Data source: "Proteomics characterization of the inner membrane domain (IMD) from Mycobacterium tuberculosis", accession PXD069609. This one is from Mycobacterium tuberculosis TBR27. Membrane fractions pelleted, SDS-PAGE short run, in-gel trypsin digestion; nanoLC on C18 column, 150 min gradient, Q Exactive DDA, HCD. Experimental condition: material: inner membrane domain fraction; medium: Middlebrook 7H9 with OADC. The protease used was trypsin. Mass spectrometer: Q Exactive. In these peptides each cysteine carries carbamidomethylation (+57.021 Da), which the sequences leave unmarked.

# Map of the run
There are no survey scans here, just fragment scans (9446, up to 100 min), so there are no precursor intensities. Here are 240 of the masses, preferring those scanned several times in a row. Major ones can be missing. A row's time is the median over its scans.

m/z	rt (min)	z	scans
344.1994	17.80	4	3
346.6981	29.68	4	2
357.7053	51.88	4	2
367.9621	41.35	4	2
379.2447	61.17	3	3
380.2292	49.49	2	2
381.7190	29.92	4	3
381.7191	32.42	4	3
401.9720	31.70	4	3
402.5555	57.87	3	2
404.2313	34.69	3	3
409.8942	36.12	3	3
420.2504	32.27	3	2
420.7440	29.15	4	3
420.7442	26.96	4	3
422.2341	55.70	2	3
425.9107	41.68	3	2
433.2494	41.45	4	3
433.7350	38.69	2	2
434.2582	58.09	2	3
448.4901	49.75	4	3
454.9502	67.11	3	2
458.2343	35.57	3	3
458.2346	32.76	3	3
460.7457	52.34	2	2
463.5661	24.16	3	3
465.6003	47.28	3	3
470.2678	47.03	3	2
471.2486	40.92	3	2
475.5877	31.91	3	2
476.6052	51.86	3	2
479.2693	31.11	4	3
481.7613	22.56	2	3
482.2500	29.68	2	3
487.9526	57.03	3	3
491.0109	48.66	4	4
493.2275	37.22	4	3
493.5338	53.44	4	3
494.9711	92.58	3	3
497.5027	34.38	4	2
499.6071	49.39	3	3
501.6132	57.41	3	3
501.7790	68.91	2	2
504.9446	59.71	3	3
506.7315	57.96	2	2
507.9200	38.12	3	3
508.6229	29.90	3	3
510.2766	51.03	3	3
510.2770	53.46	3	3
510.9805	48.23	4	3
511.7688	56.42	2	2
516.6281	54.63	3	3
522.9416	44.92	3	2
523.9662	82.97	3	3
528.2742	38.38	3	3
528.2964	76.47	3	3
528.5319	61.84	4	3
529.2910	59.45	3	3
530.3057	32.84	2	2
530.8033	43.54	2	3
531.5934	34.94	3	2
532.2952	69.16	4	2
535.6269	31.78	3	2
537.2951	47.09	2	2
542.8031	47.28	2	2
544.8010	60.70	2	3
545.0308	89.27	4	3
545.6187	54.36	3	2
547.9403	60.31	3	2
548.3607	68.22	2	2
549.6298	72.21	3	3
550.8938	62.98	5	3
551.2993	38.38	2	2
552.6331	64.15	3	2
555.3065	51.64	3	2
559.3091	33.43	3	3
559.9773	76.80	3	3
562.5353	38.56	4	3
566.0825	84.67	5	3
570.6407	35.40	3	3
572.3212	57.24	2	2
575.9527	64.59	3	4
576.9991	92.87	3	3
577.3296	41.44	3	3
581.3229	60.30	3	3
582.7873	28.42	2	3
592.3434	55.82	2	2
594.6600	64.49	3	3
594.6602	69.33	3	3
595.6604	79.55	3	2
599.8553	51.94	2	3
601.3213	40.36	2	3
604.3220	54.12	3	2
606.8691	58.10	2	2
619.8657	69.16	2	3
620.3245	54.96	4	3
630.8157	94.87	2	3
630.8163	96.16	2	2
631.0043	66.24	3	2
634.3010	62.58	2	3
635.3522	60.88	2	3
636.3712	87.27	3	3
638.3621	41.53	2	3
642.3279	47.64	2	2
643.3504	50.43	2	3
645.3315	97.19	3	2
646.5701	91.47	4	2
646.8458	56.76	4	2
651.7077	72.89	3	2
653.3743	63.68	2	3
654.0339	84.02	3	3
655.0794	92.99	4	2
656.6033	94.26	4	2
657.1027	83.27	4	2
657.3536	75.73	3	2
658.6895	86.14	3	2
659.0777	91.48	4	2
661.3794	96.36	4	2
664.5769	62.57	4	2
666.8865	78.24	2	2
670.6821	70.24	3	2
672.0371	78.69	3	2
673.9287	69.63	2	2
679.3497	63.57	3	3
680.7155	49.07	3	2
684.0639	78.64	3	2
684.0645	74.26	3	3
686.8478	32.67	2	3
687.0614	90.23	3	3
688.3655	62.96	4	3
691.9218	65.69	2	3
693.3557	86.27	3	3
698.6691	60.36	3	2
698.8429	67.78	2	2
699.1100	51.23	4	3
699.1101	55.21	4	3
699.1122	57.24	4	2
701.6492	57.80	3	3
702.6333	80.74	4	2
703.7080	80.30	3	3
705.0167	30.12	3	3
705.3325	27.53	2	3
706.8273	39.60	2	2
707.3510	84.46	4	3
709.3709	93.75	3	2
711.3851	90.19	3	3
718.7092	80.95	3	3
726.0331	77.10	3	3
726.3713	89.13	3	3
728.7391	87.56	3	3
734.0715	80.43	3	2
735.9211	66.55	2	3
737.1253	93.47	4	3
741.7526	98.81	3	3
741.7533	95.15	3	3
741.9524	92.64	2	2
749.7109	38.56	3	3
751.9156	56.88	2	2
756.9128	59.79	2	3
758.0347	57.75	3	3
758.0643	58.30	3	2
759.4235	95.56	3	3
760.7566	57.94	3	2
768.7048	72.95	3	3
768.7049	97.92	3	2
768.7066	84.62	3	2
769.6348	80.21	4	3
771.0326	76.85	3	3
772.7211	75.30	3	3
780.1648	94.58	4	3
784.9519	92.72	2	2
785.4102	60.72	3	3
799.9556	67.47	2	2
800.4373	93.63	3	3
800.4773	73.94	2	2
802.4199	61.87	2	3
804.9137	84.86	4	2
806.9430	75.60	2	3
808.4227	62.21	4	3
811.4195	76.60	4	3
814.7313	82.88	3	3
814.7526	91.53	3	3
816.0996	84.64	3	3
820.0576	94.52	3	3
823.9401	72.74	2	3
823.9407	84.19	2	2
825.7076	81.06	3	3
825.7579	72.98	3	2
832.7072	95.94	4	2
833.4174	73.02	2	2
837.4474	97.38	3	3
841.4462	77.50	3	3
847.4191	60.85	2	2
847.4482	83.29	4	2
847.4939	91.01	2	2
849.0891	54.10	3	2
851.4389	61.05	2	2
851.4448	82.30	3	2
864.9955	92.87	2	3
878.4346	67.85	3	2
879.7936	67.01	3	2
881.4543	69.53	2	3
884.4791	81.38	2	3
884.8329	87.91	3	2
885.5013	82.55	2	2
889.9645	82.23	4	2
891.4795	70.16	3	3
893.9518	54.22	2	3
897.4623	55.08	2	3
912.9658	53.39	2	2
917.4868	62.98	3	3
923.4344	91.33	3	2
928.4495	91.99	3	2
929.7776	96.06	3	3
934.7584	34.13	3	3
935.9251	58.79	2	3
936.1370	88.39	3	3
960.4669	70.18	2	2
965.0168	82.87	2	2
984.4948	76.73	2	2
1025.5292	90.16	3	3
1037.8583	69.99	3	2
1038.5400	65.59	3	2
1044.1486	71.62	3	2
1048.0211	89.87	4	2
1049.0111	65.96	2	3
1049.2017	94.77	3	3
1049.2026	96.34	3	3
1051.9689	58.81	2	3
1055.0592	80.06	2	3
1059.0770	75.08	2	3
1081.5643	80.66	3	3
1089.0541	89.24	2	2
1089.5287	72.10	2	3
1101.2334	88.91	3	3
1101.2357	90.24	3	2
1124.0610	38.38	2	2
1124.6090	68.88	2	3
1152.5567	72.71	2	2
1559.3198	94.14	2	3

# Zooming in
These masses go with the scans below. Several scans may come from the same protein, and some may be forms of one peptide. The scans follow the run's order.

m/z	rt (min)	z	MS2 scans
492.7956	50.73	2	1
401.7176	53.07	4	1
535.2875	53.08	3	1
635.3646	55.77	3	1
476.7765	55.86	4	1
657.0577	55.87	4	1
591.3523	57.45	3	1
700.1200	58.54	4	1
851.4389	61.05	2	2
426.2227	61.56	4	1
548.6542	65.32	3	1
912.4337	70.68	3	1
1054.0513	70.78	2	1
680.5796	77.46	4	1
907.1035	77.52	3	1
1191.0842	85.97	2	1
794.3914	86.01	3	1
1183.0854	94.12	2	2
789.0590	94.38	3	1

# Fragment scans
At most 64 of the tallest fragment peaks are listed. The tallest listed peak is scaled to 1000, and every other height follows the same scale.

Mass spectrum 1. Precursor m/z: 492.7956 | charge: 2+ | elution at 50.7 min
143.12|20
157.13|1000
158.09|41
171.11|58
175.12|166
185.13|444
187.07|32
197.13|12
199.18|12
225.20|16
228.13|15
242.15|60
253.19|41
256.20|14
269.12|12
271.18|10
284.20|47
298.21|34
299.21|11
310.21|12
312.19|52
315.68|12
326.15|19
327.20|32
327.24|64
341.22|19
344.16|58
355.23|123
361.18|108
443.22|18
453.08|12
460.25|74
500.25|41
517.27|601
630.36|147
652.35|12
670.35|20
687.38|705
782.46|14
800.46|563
Putative peptide: AILGIGVGER, 99%
Labelled peaks: 175.12: y1, 361.18: y3, 460.25: y4, 517.27: y5, 630.36: y6, 315.68: y6++, 687.38: y7, 800.46: y8, 185.13: b2, 298.21: b3, 355.23: b4, 158.09: y1-NH3, 344.16: y3-NH3, 443.22: y4-NH3, 500.25: y5-NH3, 670.35: y7-NH3, 782.46: y8-H2O, 157.13: a2, 327.24: a4, 143.12: int. LG-CO, 171.11: int. LG, 187.07: int. GE, 228.13: int. GIG, 284.20: int. ILG, 327.20: int. GIGV, 341.22: int. LGIG

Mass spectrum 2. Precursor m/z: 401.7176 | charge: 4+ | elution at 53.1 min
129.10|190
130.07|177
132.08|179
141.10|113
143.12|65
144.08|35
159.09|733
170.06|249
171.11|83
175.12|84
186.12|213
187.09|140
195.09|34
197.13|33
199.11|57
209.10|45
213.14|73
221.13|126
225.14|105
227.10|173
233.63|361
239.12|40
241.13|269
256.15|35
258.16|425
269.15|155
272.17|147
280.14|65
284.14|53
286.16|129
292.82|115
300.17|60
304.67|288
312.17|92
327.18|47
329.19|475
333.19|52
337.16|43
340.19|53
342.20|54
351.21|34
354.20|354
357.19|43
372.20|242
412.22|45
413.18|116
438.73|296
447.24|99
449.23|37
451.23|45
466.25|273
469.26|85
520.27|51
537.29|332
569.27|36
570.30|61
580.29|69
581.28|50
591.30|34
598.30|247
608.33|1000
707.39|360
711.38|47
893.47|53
Putative peptide: GKWPEIWVAAHGPR, 99%
Labelled peaks: 175.12: y1, 272.17: y2, 329.19: y3, 466.25: y4, 233.63: y4++, 537.29: y5, 269.15: y5++, 608.33: y6, 304.67: y6++, 707.39: y7, 354.20: y7++, 893.47: y8, 447.24: y8++, 186.12: b2, 372.20: b3, 469.26: b4, 598.30: b5, 711.38: b6, 312.17: y3-NH3, 520.27: y5-NH3, 591.30: y6-NH3, 438.73: y8-NH3++, 580.29: b5-H2O, 581.28: b5-NH3, 570.30: a5, 143.12: int. VA-CO, 171.11: int. VA, 195.09: int. HG, 199.11: int. PE-CO, 209.10: int. AH, 227.10: int. PE, 256.15: int. WP-CO, 258.16: int. WV-CO, 280.14: int. AAH, 284.14: int. WP, 286.16: int. WV, 300.17: int. IW, 337.16: int. AAHG, 340.19: int. PEI, 357.19: int. WVA, 413.18: int. WPE, 159.09: imm(W)

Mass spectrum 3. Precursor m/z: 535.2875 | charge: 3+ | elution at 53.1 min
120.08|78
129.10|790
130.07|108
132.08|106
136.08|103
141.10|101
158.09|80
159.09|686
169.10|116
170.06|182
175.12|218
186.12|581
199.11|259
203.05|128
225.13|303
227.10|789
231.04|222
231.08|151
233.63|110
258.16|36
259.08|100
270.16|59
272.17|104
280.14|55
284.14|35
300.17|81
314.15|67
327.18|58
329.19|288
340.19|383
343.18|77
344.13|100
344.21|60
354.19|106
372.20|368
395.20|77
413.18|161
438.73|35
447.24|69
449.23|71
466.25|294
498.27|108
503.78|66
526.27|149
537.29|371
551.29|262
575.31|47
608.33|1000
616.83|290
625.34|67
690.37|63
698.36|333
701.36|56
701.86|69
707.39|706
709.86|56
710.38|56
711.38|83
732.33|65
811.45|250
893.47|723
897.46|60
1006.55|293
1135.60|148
Same neutral mass as scan 2, in a different charge state and at about the same time. Recurring here: scan 2's y3, y4, y4++, y5, y6, y7, y8 and y8++.
Putative peptide: GKWPEIWVAAHGPR, 99%
Labelled peaks: 175.12: y1, 272.17: y2, 329.19: y3, 466.25: y4, 233.63: y4++, 537.29: y5, 608.33: y6, 707.39: y7, 893.47: y8, 447.24: y8++, 1006.55: y9, 503.78: y9++, 1135.60: y10, 616.83: y11++, 709.86: y12++, 186.12: b2, 372.20: b3, 711.38: b6, 897.46: b7, 158.09: y1-NH3, 690.37: y7-NH3, 438.73: y8-NH3++, 701.36: y12-NH3++, 169.10: b2-NH3, 344.21: a3, 199.11: int. PE-CO, 227.10: int. PE, 280.14: int. AAH, 284.14: int. WP, 300.17: int. IW, 340.19: int. PEI, 413.18: int. WPE, 526.27: int. WPEI, 625.34: int. PEIWV, 159.09: imm(W), 701.86: y12-NH3++ iso1, 710.38: y12++ iso1

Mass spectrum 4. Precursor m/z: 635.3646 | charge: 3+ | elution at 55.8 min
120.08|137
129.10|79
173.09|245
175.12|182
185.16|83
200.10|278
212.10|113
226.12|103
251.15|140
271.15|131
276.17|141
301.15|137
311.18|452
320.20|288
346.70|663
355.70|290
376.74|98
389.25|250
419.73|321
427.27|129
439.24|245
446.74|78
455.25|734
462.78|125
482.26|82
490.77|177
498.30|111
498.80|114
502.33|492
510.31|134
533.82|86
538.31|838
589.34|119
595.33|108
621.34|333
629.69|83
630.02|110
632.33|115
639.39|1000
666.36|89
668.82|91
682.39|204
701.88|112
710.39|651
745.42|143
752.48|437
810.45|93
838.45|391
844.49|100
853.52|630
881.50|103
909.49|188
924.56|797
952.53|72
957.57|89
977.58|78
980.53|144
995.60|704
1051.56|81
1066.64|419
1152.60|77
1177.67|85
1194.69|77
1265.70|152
Putative peptide: RNPAVTAQAAATLHLLTR, 99%
Labelled peaks: 175.12: y1, 276.17: y2, 389.25: y3, 502.33: y4, 639.39: y5, 320.20: y5++, 752.48: y6, 376.74: y6++, 853.52: y7, 427.27: y7++, 924.56: y8, 462.78: y8++, 995.60: y9, 498.30: y9++, 1066.64: y10, 533.82: y10++, 1194.69: y11, 271.15: b2, 439.24: b4, 538.31: b5, 710.39: b7, 355.70: b7++, 838.45: b8, 419.73: b8++, 909.49: b9, 455.25: b9++, 980.53: b10, 490.77: b10++, 1051.56: b11, 1152.60: b12, 1265.70: b13, 701.88: b14++, 977.58: y9-H2O, 1177.67: y11-NH3, 589.34: y11-NH3++, 621.34: b6-H2O, 311.18: b6-H2O++, 346.70: b7-H2O++, 446.74: b9-NH3++, 482.26: b10-NH3++, 510.31: a5, 682.39: a7, 810.45: a8, 881.50: a9, 952.53: a10, 629.69: precursor-NH3+++, 173.09: int. TA, 200.10: int. AQ, 212.10: int. NP, 251.15: int. LH, 301.15: int. TAQ, 498.80: y9++ iso1, 630.02: precursor-NH3+++ iso1

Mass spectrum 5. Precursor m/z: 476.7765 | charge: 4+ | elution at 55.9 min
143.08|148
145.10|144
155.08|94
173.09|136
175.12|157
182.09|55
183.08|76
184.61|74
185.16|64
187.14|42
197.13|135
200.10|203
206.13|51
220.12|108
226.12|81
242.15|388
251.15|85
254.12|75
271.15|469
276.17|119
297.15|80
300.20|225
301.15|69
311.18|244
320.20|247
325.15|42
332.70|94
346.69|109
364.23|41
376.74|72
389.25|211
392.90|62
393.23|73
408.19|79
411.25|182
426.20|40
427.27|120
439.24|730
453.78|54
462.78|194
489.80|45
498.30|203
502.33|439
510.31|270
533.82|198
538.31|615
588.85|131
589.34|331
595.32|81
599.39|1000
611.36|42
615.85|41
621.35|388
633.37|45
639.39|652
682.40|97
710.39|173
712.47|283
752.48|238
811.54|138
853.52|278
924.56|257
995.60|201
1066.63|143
The same neutral mass as scan 4, at another charge and at about the same time. The peaks in common include scan 4's y7, y7++, y8, y8++, y9, y9++, y10 and y10++.
Putative peptide: RNPAVTAQAAATLHLLTR, 99%
Labelled peaks: 175.12: y1, 276.17: y2, 389.25: y3, 502.33: y4, 639.39: y5, 320.20: y5++, 752.48: y6, 376.74: y6++, 853.52: y7, 427.27: y7++, 924.56: y8, 462.78: y8++, 995.60: y9, 498.30: y9++, 1066.63: y10, 533.82: y10++, 271.15: b2, 184.61: b3++, 439.24: b4, 220.12: b4++, 538.31: b5, 710.39: b7, 453.78: y8-H2O++, 588.85: y11-H2O++, 589.34: y11-NH3++, 621.35: b6-H2O, 311.18: b6-H2O++, 346.69: b7-H2O++, 411.25: a4, 510.31: a5, 682.40: a7, 145.10: int. TA-CO, 155.08: int. TA-H2O, 173.09: int. TA, 200.10: int. AQ, 251.15: int. LH, 301.15: int. TAQ, 364.23: int. LHL
Likely interfering peptide: AAVLPTLIR [z=2] - 143.08: b2, 242.15: b3, 599.39: y5, 712.47: y6, 811.54: y7

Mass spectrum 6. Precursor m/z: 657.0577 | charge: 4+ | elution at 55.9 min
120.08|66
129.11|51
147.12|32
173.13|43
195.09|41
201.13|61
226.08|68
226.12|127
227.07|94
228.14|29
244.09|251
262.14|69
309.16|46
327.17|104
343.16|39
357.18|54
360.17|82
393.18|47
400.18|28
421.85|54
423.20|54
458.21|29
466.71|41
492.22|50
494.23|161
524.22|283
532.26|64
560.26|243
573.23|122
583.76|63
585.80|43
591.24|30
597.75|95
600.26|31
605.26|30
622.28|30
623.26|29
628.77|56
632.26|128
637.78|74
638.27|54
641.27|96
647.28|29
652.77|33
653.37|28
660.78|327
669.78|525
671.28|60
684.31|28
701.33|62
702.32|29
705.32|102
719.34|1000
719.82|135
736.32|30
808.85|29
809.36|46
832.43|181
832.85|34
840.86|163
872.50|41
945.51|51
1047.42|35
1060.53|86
Putative peptide: HGVEHPM[Oxidation]GADFSGVQDIIPQTMDK, 99%
Labelled peaks: 262.14: y2, 393.18: y3, 494.23: y4, 622.28: y5, 719.34: y6, 360.17: y6++, 832.43: y7, 945.51: y8, 1060.53: y9, 423.20: b4, 560.26: b5, 466.71: b9++, 1047.42: b10, 524.22: b10++, 597.75: b11++, 641.27: b12++, 669.78: b13++, 840.86: b16++, 129.11: y1-H2O, 605.26: y5-NH3, 701.33: y6-H2O, 702.32: y6-NH3, 585.80: y10-H2O++, 632.26: b12-H2O++, 660.78: b13-H2O++, 532.26: a5, 226.12: int. PQ, 228.14: int. VQ, 244.09: int. QD, 309.16: int. PQT-H2O, 327.17: int. PQT, 343.16: int. VQD, 357.18: int. QDI, 400.18: int. GVQD, 458.21: int. PQTM, 573.23: int. PQTMD

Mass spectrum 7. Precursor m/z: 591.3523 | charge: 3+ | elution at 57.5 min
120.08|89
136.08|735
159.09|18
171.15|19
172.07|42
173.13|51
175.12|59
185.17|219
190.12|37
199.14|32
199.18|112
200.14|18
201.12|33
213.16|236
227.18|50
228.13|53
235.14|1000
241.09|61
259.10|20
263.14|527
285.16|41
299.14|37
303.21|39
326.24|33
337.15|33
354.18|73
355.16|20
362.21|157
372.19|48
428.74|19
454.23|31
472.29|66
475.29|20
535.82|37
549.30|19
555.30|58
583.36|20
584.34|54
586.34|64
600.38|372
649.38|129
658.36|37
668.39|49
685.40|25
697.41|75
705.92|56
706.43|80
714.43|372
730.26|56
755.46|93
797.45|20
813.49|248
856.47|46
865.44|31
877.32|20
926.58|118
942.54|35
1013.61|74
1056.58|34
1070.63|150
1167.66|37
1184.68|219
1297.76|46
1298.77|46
Putative peptide: YVVLINGSLVNPSLRK, 99%
Labelled peaks: 303.21: y2, 600.38: y5, 714.43: y6, 813.49: y7, 926.58: y8, 1013.61: y9, 1070.63: y10, 535.82: y10++, 1184.68: y11, 1297.76: y12, 649.38: y12++, 705.92: y13++, 755.46: y14++, 263.14: b2, 362.21: b3, 475.29: b4, 200.14: y3-NH3++, 583.36: y5-NH3, 942.54: b9-NH3, 235.14: a2, 171.15: int. VV-CO, 172.07: int. NG, 173.13: int. SL-CO, 185.17: int. VL-CO, 199.14: int. VV, 199.18: int. LI-CO, 201.12: int. SL, 213.16: int. VL, 227.18: int. LI, 228.13: int. IN, 241.09: int. NGS-H2O, 259.10: int. NGS, 285.16: int. ING, 299.14: int. NPS, 326.24: int. VLI, 372.19: int. INGS, 136.08: imm(Y), 706.43: y13++ iso1, 1298.77: y12 iso1

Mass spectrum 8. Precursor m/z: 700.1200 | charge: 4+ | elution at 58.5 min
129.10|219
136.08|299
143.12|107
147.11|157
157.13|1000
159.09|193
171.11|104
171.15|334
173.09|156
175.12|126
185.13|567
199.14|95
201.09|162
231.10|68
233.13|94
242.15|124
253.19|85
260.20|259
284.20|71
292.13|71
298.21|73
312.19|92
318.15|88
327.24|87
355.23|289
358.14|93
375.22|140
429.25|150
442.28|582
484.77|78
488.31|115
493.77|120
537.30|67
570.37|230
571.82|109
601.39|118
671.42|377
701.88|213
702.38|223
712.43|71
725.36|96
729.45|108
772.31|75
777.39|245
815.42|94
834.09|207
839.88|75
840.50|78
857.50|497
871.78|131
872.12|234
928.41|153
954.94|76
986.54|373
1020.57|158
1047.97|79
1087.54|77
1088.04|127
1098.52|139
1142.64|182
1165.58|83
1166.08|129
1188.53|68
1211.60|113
Against scan 1, the neutral mass is about 1812.87 Da heavier. The peaks in common include scan 1's b2, b3, b4 and y1.
Putative peptide: AILGIGVGEREGNEPYGVEWTKPVAR, 99%
Labelled peaks: 175.12: y1, 442.28: y4, 570.37: y5, 671.42: y6, 857.50: y7, 429.25: y7++, 986.54: y8, 493.77: y8++, 1142.64: y10, 571.82: y10++, 701.88: y12++, 1087.54: y19++, 725.36: y19+++, 1165.58: y21++, 777.39: y21+++, 834.09: y23+++, 871.78: y24+++, 185.13: b2, 298.21: b3, 355.23: b4, 484.77: y8-H2O++, 157.13: a2, 327.24: a4, 143.12: int. LG-CO, 171.11: int. LG, 284.20: int. ILG, 318.15: int. PYG, 136.08: imm(Y), 159.09: imm(W), 702.38: y12++ iso1, 872.12: y24+++ iso1, 1088.04: y19++ iso1, 1166.08: y21++ iso1

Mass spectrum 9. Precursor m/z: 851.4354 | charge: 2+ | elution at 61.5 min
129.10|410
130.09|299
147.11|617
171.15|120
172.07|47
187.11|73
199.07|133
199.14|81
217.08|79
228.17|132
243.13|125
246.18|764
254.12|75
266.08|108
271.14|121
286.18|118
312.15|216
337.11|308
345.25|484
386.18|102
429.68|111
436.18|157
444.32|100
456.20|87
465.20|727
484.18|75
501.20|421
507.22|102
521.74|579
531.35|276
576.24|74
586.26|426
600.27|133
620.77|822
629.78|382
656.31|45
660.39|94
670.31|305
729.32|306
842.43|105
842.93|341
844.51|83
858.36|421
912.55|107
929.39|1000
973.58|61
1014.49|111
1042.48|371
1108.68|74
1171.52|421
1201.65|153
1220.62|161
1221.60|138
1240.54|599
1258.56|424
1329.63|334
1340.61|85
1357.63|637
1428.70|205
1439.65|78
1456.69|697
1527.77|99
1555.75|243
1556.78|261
Putative peptide: NRDDVEEALESVVVK, 99%
Labelled peaks: 147.11: y1, 246.18: y2, 345.25: y3, 444.32: y4, 531.35: y5, 660.39: y6, 844.51: y8, 386.18: b3, 501.20: b4, 600.27: b5, 729.32: b6, 858.36: b7, 429.68: b7++, 929.39: b8, 465.20: b8++, 1042.48: b9, 521.74: b9++, 1171.52: b10, 586.26: b10++, 1258.56: b11, 629.78: b11++, 1357.63: b12, 1456.69: b13, 1555.75: b14, 129.10: y1-H2O, 130.09: y1-NH3, 228.17: y2-H2O, 254.12: b2-NH3, 484.18: b4-NH3, 456.20: b8-H2O++, 1240.54: b11-H2O, 620.77: b11-H2O++, 670.31: b12-H2O++, 1439.65: b13-NH3, 1014.49: a9, 1329.63: a12, 1428.70: a13, 1527.77: a14, 842.43: precursor-H2O++, 842.93: precursor-NH3++, 171.15: int. VV-CO, 187.11: int. SV, 199.07: int. ES-H2O, 199.14: int. VV, 217.08: int. ES, 243.13: int. LE, 286.18: int. SVV, 1556.78: b14 iso1

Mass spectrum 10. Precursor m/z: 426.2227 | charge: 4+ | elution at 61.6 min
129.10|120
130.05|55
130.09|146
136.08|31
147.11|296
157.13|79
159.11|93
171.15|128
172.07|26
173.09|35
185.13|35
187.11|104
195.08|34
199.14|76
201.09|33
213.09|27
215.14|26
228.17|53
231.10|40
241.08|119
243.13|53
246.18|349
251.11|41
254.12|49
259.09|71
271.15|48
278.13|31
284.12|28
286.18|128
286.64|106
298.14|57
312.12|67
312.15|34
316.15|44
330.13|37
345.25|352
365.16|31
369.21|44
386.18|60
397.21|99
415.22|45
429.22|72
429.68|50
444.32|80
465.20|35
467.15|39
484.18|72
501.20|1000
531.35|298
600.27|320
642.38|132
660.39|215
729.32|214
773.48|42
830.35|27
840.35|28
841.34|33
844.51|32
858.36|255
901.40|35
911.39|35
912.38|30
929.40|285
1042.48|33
The same neutral mass as scan 9, in a different charge state and at about the same time. Recurring here: that scan's b9, y1, y2, y3, y4, y5, y6 and y8.
Putative peptide: NRDDVEEALESVVVK, 99%
Labelled peaks: 147.11: y1, 246.18: y2, 345.25: y3, 444.32: y4, 531.35: y5, 660.39: y6, 773.48: y7, 844.51: y8, 271.15: b2, 386.18: b3, 501.20: b4, 251.11: b4++, 600.27: b5, 729.32: b6, 365.16: b6++, 858.36: b7, 429.68: b7++, 929.40: b8, 465.20: b8++, 1042.48: b9, 129.10: y1-H2O, 130.09: y1-NH3, 228.17: y2-H2O, 642.38: y6-H2O, 254.12: b2-NH3, 484.18: b4-NH3, 840.35: b7-H2O, 911.39: b8-H2O, 830.35: a7, 901.40: a8, 157.13: int. AL-CO, 159.11: int. SV-CO, 171.15: int. VV-CO, 173.09: int. EA-CO, 185.13: int. AL, 187.11: int. SV, 199.14: int. VV, 201.09: int. EA, 215.14: int. LE-CO, 231.10: int. EE-CO, 241.08: int. EE-H2O, 243.13: int. LE, 259.09: int. EE, 286.18: int. SVV, 298.14: int. ESV-H2O, 316.15: int. ESV, 330.13: int. DDV, 415.22: int. ESVV, 912.38: b8-H2O iso1

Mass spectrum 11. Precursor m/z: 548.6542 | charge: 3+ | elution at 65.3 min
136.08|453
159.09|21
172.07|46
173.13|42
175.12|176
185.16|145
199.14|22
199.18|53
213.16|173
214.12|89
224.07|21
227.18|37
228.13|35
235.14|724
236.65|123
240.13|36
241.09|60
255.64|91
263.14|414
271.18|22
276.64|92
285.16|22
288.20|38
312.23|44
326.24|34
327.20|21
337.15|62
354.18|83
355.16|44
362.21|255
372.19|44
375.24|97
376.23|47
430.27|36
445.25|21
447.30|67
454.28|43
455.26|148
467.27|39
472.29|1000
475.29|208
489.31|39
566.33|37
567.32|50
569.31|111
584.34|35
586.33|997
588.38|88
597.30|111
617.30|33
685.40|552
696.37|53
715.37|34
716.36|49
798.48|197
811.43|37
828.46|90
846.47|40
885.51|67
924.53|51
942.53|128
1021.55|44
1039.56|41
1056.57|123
Relative to scan 7, this peptide measures about 128.09 Da lighter. Recurring here: scan 7's b2, b3 and b4. Moved by the same mass: scan 7's y2 to 175.12 (y1 here), y5 to 472.29 (y4 here), y6 to 586.33 (y5 here), y7 to 685.40 (y6 here), y8 to 798.48 (y7 here).
Putative peptide: YVVLINGSLVNPSLR, 99%
Labelled peaks: 175.12: y1, 288.20: y2, 375.24: y3, 472.29: y4, 236.65: y4++, 586.33: y5, 685.40: y6, 798.48: y7, 885.51: y8, 942.53: y9, 1056.57: y10, 263.14: b2, 362.21: b3, 475.29: b4, 588.38: b5, 846.47: b8, 271.18: y2-NH3, 454.28: y4-H2O, 455.26: y4-NH3, 228.13: y4-NH3++, 569.31: y5-NH3, 285.16: y5-NH3++, 924.53: y9-H2O, 1039.56: y10-NH3, 828.46: b8-H2O, 235.14: a2, 447.30: a4, 172.07: int. NG, 185.16: int. VL-CO, 199.14: int. VV, 199.18: int. LI-CO, 213.16: int. VL, 214.12: int. VN, 227.18: int. LI, 312.23: int. VVL, 326.24: int. VLI, 327.20: int. LVN, 372.19: int. INGS, 136.08: imm(Y)

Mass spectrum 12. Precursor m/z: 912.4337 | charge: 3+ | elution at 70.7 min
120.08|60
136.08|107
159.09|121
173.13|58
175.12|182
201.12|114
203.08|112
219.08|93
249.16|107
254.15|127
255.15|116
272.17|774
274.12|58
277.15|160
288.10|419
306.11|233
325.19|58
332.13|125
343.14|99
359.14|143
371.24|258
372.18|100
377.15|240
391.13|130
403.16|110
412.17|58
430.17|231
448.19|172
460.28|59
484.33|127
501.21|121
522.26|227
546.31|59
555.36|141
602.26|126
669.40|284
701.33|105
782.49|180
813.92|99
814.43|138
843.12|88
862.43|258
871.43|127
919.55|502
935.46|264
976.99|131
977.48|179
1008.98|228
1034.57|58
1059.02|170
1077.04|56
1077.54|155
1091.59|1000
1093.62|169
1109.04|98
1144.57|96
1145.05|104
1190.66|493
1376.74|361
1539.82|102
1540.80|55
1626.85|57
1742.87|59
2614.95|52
Putative peptide: SSMAAATVM[Oxidation]GADSYWVGDHLNALVPR, 99%
Labelled peaks: 175.12: y1, 272.17: y2, 371.24: y3, 484.33: y4, 555.36: y5, 669.40: y6, 782.49: y7, 919.55: y8, 460.28: y8++, 1034.57: y9, 1091.59: y10, 546.31: y10++, 1190.66: y11, 1376.74: y12, 1539.82: y13, 1626.85: y14, 813.92: y14++, 871.43: y15++, 935.46: y17++, 1008.98: y18++, 1109.04: y20++, 1144.57: y21++, 306.11: b3, 377.15: b4, 448.19: b5, 255.15: y2-NH3, 862.43: y15-H2O++, 976.99: y18-CH4SO++, 1077.04: y20-CH4SO++, 288.10: b3-H2O, 359.14: b4-H2O, 430.17: b5-H2O, 501.21: b6-H2O, 602.26: b7-H2O, 701.33: b8-H2O, 173.13: int. TV-CO, 201.12: int. TV, 203.08: int. MA, 219.08: int. SM, 274.12: int. MAA, 391.13: int. M[Oxidation]GAD, 136.08: imm(Y), 159.09: imm(W), 814.43: y14++ iso1, 977.48: y18-CH4SO++ iso1, 1145.05: y21++ iso1

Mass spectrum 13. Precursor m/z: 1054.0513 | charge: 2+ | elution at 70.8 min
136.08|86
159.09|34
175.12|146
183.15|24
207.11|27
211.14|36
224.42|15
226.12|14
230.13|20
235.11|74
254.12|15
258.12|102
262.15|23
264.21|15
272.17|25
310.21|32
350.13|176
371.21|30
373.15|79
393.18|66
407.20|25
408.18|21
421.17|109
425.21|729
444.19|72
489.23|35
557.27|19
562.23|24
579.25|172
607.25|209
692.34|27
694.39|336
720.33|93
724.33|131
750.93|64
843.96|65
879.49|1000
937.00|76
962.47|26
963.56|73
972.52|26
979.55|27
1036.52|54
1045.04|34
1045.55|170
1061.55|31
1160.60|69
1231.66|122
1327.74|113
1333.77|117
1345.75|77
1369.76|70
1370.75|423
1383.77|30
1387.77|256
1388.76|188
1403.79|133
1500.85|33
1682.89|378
Putative peptide: YADAWIPIVVVRPSDYSR, 99%
Labelled peaks: 175.12: y1, 262.15: y2, 425.21: y3, 724.33: y6, 1387.77: y12, 694.39: y12++, 1500.85: y13, 750.93: y13++, 843.96: y14++, 879.49: y15++, 937.00: y16++, 972.52: y17++, 235.11: b2, 350.13: b3, 421.17: b4, 607.25: b5, 720.33: b6, 1383.77: b12, 1682.89: b15, 407.20: y3-H2O, 408.18: y3-NH3, 962.47: y8-NH3, 1061.55: y9-NH3, 1160.60: y10-NH3, 1369.76: y12-H2O, 1370.75: y12-NH3, 207.11: a2, 393.18: a4, 579.25: a5, 692.34: a6, 1045.04: precursor-H2O++, 1045.55: precursor-NH3++, 183.15: int. IP-CO, 211.14: int. IP, 230.13: int. AW-CO, 258.12: int. AW, 310.21: int. PIV, 371.21: int. AWI, 373.15: int. DAW, 444.19: int. ADAW, 136.08: imm(Y), 159.09: imm(W), 1388.76: y12 iso1

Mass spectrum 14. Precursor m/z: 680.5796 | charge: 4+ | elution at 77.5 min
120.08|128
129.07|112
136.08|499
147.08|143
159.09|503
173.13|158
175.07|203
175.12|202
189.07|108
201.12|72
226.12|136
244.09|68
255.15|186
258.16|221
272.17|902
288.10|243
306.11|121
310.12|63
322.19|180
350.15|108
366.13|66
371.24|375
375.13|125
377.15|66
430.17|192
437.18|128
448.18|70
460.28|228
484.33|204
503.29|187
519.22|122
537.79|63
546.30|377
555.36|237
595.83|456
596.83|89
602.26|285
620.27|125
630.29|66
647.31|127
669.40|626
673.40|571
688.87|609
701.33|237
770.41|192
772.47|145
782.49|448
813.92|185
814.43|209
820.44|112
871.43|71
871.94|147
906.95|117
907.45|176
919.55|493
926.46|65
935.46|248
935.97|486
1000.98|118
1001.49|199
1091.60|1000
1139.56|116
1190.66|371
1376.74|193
Against scan 12, the neutral mass is about 15.99 Da lighter. Recurring here: scan 12's y8++, y10, y10++, y11, y12, y14++, y15++ and y17++. Shifted by that mass, divided by the ion's charge: that scan's y18++ to 1000.98.
Putative peptide: SSMAAATVMGADSYWVGDHLNALVPR, 99%
Labelled peaks: 175.12: y1, 272.17: y2, 371.24: y3, 484.33: y4, 555.36: y5, 669.40: y6, 782.49: y7, 919.55: y8, 460.28: y8++, 1091.60: y10, 546.30: y10++, 1190.66: y11, 595.83: y11++, 1376.74: y12, 688.87: y12++, 770.41: y13++, 813.92: y14++, 871.43: y15++, 906.95: y16++, 935.46: y17++, 1000.98: y18++, 175.07: b2, 306.11: b3, 377.15: b4, 448.18: b5, 519.22: b6, 620.27: b7, 255.15: y2-NH3, 537.79: y10-NH3++, 926.46: y17-H2O++, 288.10: b3-H2O, 430.17: b5-H2O, 602.26: b7-H2O, 701.33: b8-H2O, 147.08: a2, 129.07: int. GA, 173.13: int. TV-CO, 189.07: int. MG, 201.12: int. TV, 244.09: int. GAD, 310.12: int. GDH, 350.15: int. YW, 366.13: int. DSY, 375.13: int. MGAD, 437.18: int. SYW, 136.08: imm(Y), 159.09: imm(W), 814.43: y14++ iso1, 871.94: y15++ iso1, 907.45: y16++ iso1, 935.97: y17++ iso1, 1001.49: y18++ iso1

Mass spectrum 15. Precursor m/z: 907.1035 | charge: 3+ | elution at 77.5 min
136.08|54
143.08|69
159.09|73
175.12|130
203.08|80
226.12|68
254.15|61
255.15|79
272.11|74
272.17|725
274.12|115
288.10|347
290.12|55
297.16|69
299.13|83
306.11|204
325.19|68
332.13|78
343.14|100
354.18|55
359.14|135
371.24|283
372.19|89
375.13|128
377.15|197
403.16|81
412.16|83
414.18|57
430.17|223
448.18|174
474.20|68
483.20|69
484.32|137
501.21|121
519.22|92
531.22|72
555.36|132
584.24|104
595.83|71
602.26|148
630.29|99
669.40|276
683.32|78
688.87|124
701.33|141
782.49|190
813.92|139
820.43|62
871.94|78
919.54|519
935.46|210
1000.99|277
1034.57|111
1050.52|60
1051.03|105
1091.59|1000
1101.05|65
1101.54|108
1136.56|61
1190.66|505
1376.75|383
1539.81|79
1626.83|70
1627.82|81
The same neutral mass as scan 14, at another charge and at about the same time. The peaks in common include that scan's y10, y11, y11++, y12, y12++, y14++, y17++ and y18++.
Putative peptide: SSMAAATVMGADSYWVGDHLNALVPR, 99%
Labelled peaks: 175.12: y1, 272.17: y2, 371.24: y3, 484.32: y4, 555.36: y5, 669.40: y6, 782.49: y7, 919.54: y8, 1034.57: y9, 1091.59: y10, 1190.66: y11, 595.83: y11++, 1376.75: y12, 688.87: y12++, 1539.81: y13, 1626.83: y14, 813.92: y14++, 935.46: y17++, 1000.99: y18++, 1050.52: y19++, 1101.05: y20++, 1136.56: y21++, 306.11: b3, 377.15: b4, 448.18: b5, 519.22: b6, 255.15: y2-NH3, 288.10: b3-H2O, 359.14: b4-H2O, 430.17: b5-H2O, 501.21: b6-H2O, 602.26: b7-H2O, 701.33: b8-H2O, 143.08: int. AA, 203.08: int. MA, 272.11: int. SMA-H2O, 274.12: int. MAA, 290.12: int. SMA, 375.13: int. MGAD, 136.08: imm(Y), 159.09: imm(W), 1051.03: y19++ iso1, 1101.54: y20++ iso1, 1627.82: y14 iso1

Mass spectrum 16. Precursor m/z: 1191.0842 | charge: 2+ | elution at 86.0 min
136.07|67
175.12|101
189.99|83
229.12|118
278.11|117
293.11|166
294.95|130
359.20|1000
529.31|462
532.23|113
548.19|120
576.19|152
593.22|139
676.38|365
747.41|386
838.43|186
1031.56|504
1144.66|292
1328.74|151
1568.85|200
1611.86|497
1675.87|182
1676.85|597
Putative peptide: IDANYEPWTM[Oxidation]LGNLAFGLPSR, 90%
Labelled peaks: 175.12: y1, 359.20: y3, 529.31: y5, 676.38: y6, 747.41: y7, 1031.56: y10, 1144.66: y11, 1675.87: y15, 838.43: y15++, 229.12: b2, 1328.74: y13-CH4SO, 1611.86: y15-CH4SO, 278.11: int. NY, 293.11: int. YE, 136.07: imm(Y)

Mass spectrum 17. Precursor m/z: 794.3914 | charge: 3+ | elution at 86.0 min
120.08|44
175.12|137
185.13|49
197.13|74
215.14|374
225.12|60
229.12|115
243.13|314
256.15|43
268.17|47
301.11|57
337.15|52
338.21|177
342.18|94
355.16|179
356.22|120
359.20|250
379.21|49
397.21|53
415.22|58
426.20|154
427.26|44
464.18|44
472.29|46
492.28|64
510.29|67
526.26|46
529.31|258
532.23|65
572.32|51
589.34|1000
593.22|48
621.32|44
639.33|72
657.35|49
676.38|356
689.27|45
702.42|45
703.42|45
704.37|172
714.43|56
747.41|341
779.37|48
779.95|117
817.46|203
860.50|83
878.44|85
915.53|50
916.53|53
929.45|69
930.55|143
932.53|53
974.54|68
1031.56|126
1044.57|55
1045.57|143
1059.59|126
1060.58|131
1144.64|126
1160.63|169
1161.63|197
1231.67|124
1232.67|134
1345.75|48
The same neutral mass as scan 16, at another charge and at about the same time. The peaks in common include scan 16's b2, y1, y3, y5, y6, y7, y10 and y11.
Putative peptide: IDANYEPWTM[Oxidation]LGNLAFGLPSR, 98%
Labelled peaks: 175.12: y1, 359.20: y3, 472.29: y4, 529.31: y5, 676.38: y6, 747.41: y7, 860.50: y8, 974.54: y9, 1031.56: y10, 1144.64: y11, 229.12: b2, 342.18: y3-NH3, 268.17: int. GLP, 301.11: int. DAN, 464.18: int. DANY, 120.08: imm(F)

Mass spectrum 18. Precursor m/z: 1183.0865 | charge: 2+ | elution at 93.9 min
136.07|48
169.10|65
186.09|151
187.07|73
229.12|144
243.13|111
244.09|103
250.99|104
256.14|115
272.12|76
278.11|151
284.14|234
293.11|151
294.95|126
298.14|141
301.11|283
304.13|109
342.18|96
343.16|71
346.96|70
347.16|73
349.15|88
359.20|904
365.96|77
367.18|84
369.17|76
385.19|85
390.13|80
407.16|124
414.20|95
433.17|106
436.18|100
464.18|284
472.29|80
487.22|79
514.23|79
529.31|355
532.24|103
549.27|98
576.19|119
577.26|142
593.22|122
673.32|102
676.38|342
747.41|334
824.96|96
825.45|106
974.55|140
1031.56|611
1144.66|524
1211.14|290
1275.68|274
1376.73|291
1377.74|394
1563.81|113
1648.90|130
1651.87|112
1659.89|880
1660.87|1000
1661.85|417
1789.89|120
Compared with scan 17, this peptide measures about 15.99 Da lighter. The peaks in common include scan 17's y3, y4, y5, y6, y7, y9, y10 and y11.
Putative peptide: IDANYEPWTMLGNLAFGLPSR, 99%
Labelled peaks: 359.20: y3, 472.29: y4, 529.31: y5, 676.38: y6, 747.41: y7, 974.55: y9, 1031.56: y10, 1144.66: y11, 1275.68: y12, 1376.73: y13, 1659.89: y15, 229.12: b2, 414.20: b4, 577.26: b5, 342.18: y3-NH3, 549.27: a5, 186.09: int. AN, 187.07: int. DA, 256.14: int. PW-CO, 278.11: int. NY, 284.14: int. PW, 293.11: int. YE, 301.11: int. DAN, 349.15: int. ANY, 367.18: int. PWT-H2O, 385.19: int. PWT, 407.16: int. NYE, 464.18: int. DANY, 514.23: int. EPWT, 136.07: imm(Y), 1377.74: y13 iso1, 1660.87: y15 iso1, 1661.85: y15 iso2

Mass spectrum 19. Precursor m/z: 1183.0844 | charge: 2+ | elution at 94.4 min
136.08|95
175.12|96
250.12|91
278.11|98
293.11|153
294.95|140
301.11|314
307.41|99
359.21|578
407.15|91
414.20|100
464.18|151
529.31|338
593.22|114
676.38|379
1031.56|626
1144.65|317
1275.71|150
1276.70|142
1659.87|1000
Same precursor as scan 18. The peaks in common include scan 18's b4, y3, y5, y6, y10, y11, y12 and y15.
Putative peptide: IDANYEPWTMLGNLAFGLPSR, 90%
Labelled peaks: 175.12: y1, 359.21: y3, 529.31: y5, 676.38: y6, 1031.56: y10, 1144.65: y11, 1275.71: y12, 1659.87: y15, 414.20: b4, 250.12: int. NY-CO, 278.11: int. NY, 293.11: int. YE, 301.11: int. DAN, 407.15: int. NYE, 464.18: int. DANY, 136.08: imm(Y), 1276.70: y12 iso1

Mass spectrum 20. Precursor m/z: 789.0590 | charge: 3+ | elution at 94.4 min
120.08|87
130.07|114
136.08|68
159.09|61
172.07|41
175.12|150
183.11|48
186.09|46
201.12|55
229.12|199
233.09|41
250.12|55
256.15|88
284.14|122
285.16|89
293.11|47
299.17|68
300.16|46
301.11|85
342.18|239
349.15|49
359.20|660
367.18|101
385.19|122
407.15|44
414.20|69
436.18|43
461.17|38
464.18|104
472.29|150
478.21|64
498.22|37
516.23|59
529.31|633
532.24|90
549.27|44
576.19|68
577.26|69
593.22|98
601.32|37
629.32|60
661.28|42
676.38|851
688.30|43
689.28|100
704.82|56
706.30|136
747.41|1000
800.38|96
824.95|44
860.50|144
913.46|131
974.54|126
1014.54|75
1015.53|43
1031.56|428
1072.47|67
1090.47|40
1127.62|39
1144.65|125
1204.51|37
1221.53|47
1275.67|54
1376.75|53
Same neutral mass as scan 19, at another charge and at about the same time. The peaks in common include scan 19's b4, y1, y3, y5, y6, y10 and y11.
Putative peptide: IDANYEPWTMLGNLAFGLPSR, 99%
Labelled peaks: 175.12: y1, 359.20: y3, 472.29: y4, 529.31: y5, 676.38: y6, 747.41: y7, 860.50: y8, 974.54: y9, 1031.56: y10, 1144.65: y11, 1376.75: y13, 229.12: b2, 300.16: b3, 414.20: b4, 577.26: b5, 706.30: b6, 1090.47: b9, 1221.53: b10, 342.18: y3-NH3, 1014.54: y10-NH3, 1127.62: y11-NH3, 688.30: b6-H2O, 689.28: b6-NH3, 1072.47: b9-H2O, 201.12: a2, 549.27: a5, 172.07: int. GN, 186.09: int. AN, 233.09: int. TM, 256.15: int. PW-CO, 284.14: int. PW, 285.16: int. LGN, 293.11: int. YE, 299.17: int. NLA, 301.11: int. DAN, 349.15: int. ANY, 367.18: int. PWT-H2O, 385.19: int. PWT, 407.15: int. NYE, 464.18: int. DANY, 516.23: int. PWTM, 629.32: int. PWTML, 120.08: imm(F), 136.08: imm(Y), 159.09: imm(W), 1015.53: y10-NH3 iso1

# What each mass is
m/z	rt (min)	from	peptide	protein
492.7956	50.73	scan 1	AILGIGVGER	Rv2951c (or a close relative)
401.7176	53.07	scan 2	GKWPEIWVAAHGPR	Rv2951c
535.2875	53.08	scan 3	GKWPEIWVAAHGPR	Rv2951c
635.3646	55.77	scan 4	RNPAVTAQAAATLHLLTR	Rv2951c (or a close relative)
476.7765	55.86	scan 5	RNPAVTAQAAATLHLLTR	Rv2951c (or a close relative)
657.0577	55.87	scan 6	HGVEHPM[Oxidation]GADFSGVQDIIPQTMDK	Rv2951c (or a close relative)
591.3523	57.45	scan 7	YVVLINGSLVNPSLRK	Rv2951c (or a close relative)
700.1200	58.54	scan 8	AILGIGVGEREGNEPYGVEWTKPVAR	Rv2951c (or a close relative)
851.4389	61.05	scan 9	NRDDVEEALESVVVK	Rv2951c (or a close relative)
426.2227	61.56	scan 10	NRDDVEEALESVVVK	Rv2951c (or a close relative)
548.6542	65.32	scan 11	YVVLINGSLVNPSLR	Rv2951c (or a close relative)
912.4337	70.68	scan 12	SSMAAATVM[Oxidation]GADSYWVGDHLNALVPR	Rv2951c (or a close relative)
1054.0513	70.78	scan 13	YADAWIPIVVVRPSDYSR	Rv2951c (or a close relative)
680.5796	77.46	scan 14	SSMAAATVMGADSYWVGDHLNALVPR	Rv2951c (or a close relative)
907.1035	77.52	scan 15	SSMAAATVMGADSYWVGDHLNALVPR	Rv2951c (or a close relative)
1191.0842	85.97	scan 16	IDANYEPWTM[Oxidation]LGNLAFGLPSR	Rv2951c (or a close relative)
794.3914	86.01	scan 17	IDANYEPWTM[Oxidation]LGNLAFGLPSR	Rv2951c (or a close relative)
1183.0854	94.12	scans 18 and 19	IDANYEPWTMLGNLAFGLPSR	Rv2951c (or a close relative)
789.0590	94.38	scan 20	IDANYEPWTMLGNLAFGLPSR	Rv2951c (or a close relative)

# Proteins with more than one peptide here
- Scans 1, 2, 3, 4, 5, 6, 7, 8, 9, 10, 11, 12, 13, 14, 15, 16, 17, 18, 19 and 20: 11 peptides of Phthiodiolone/phenolphthiodiolone dimycocerosates ketoreductase (Rv2951c, P9WIB7). These scans cover residues 25-50, 68-88, 101-118, 121-146, 186-199, 207-224, 256-270, 284-307 and 348-363 of its 381 residues. 10 of the peptides could also come from a close relative.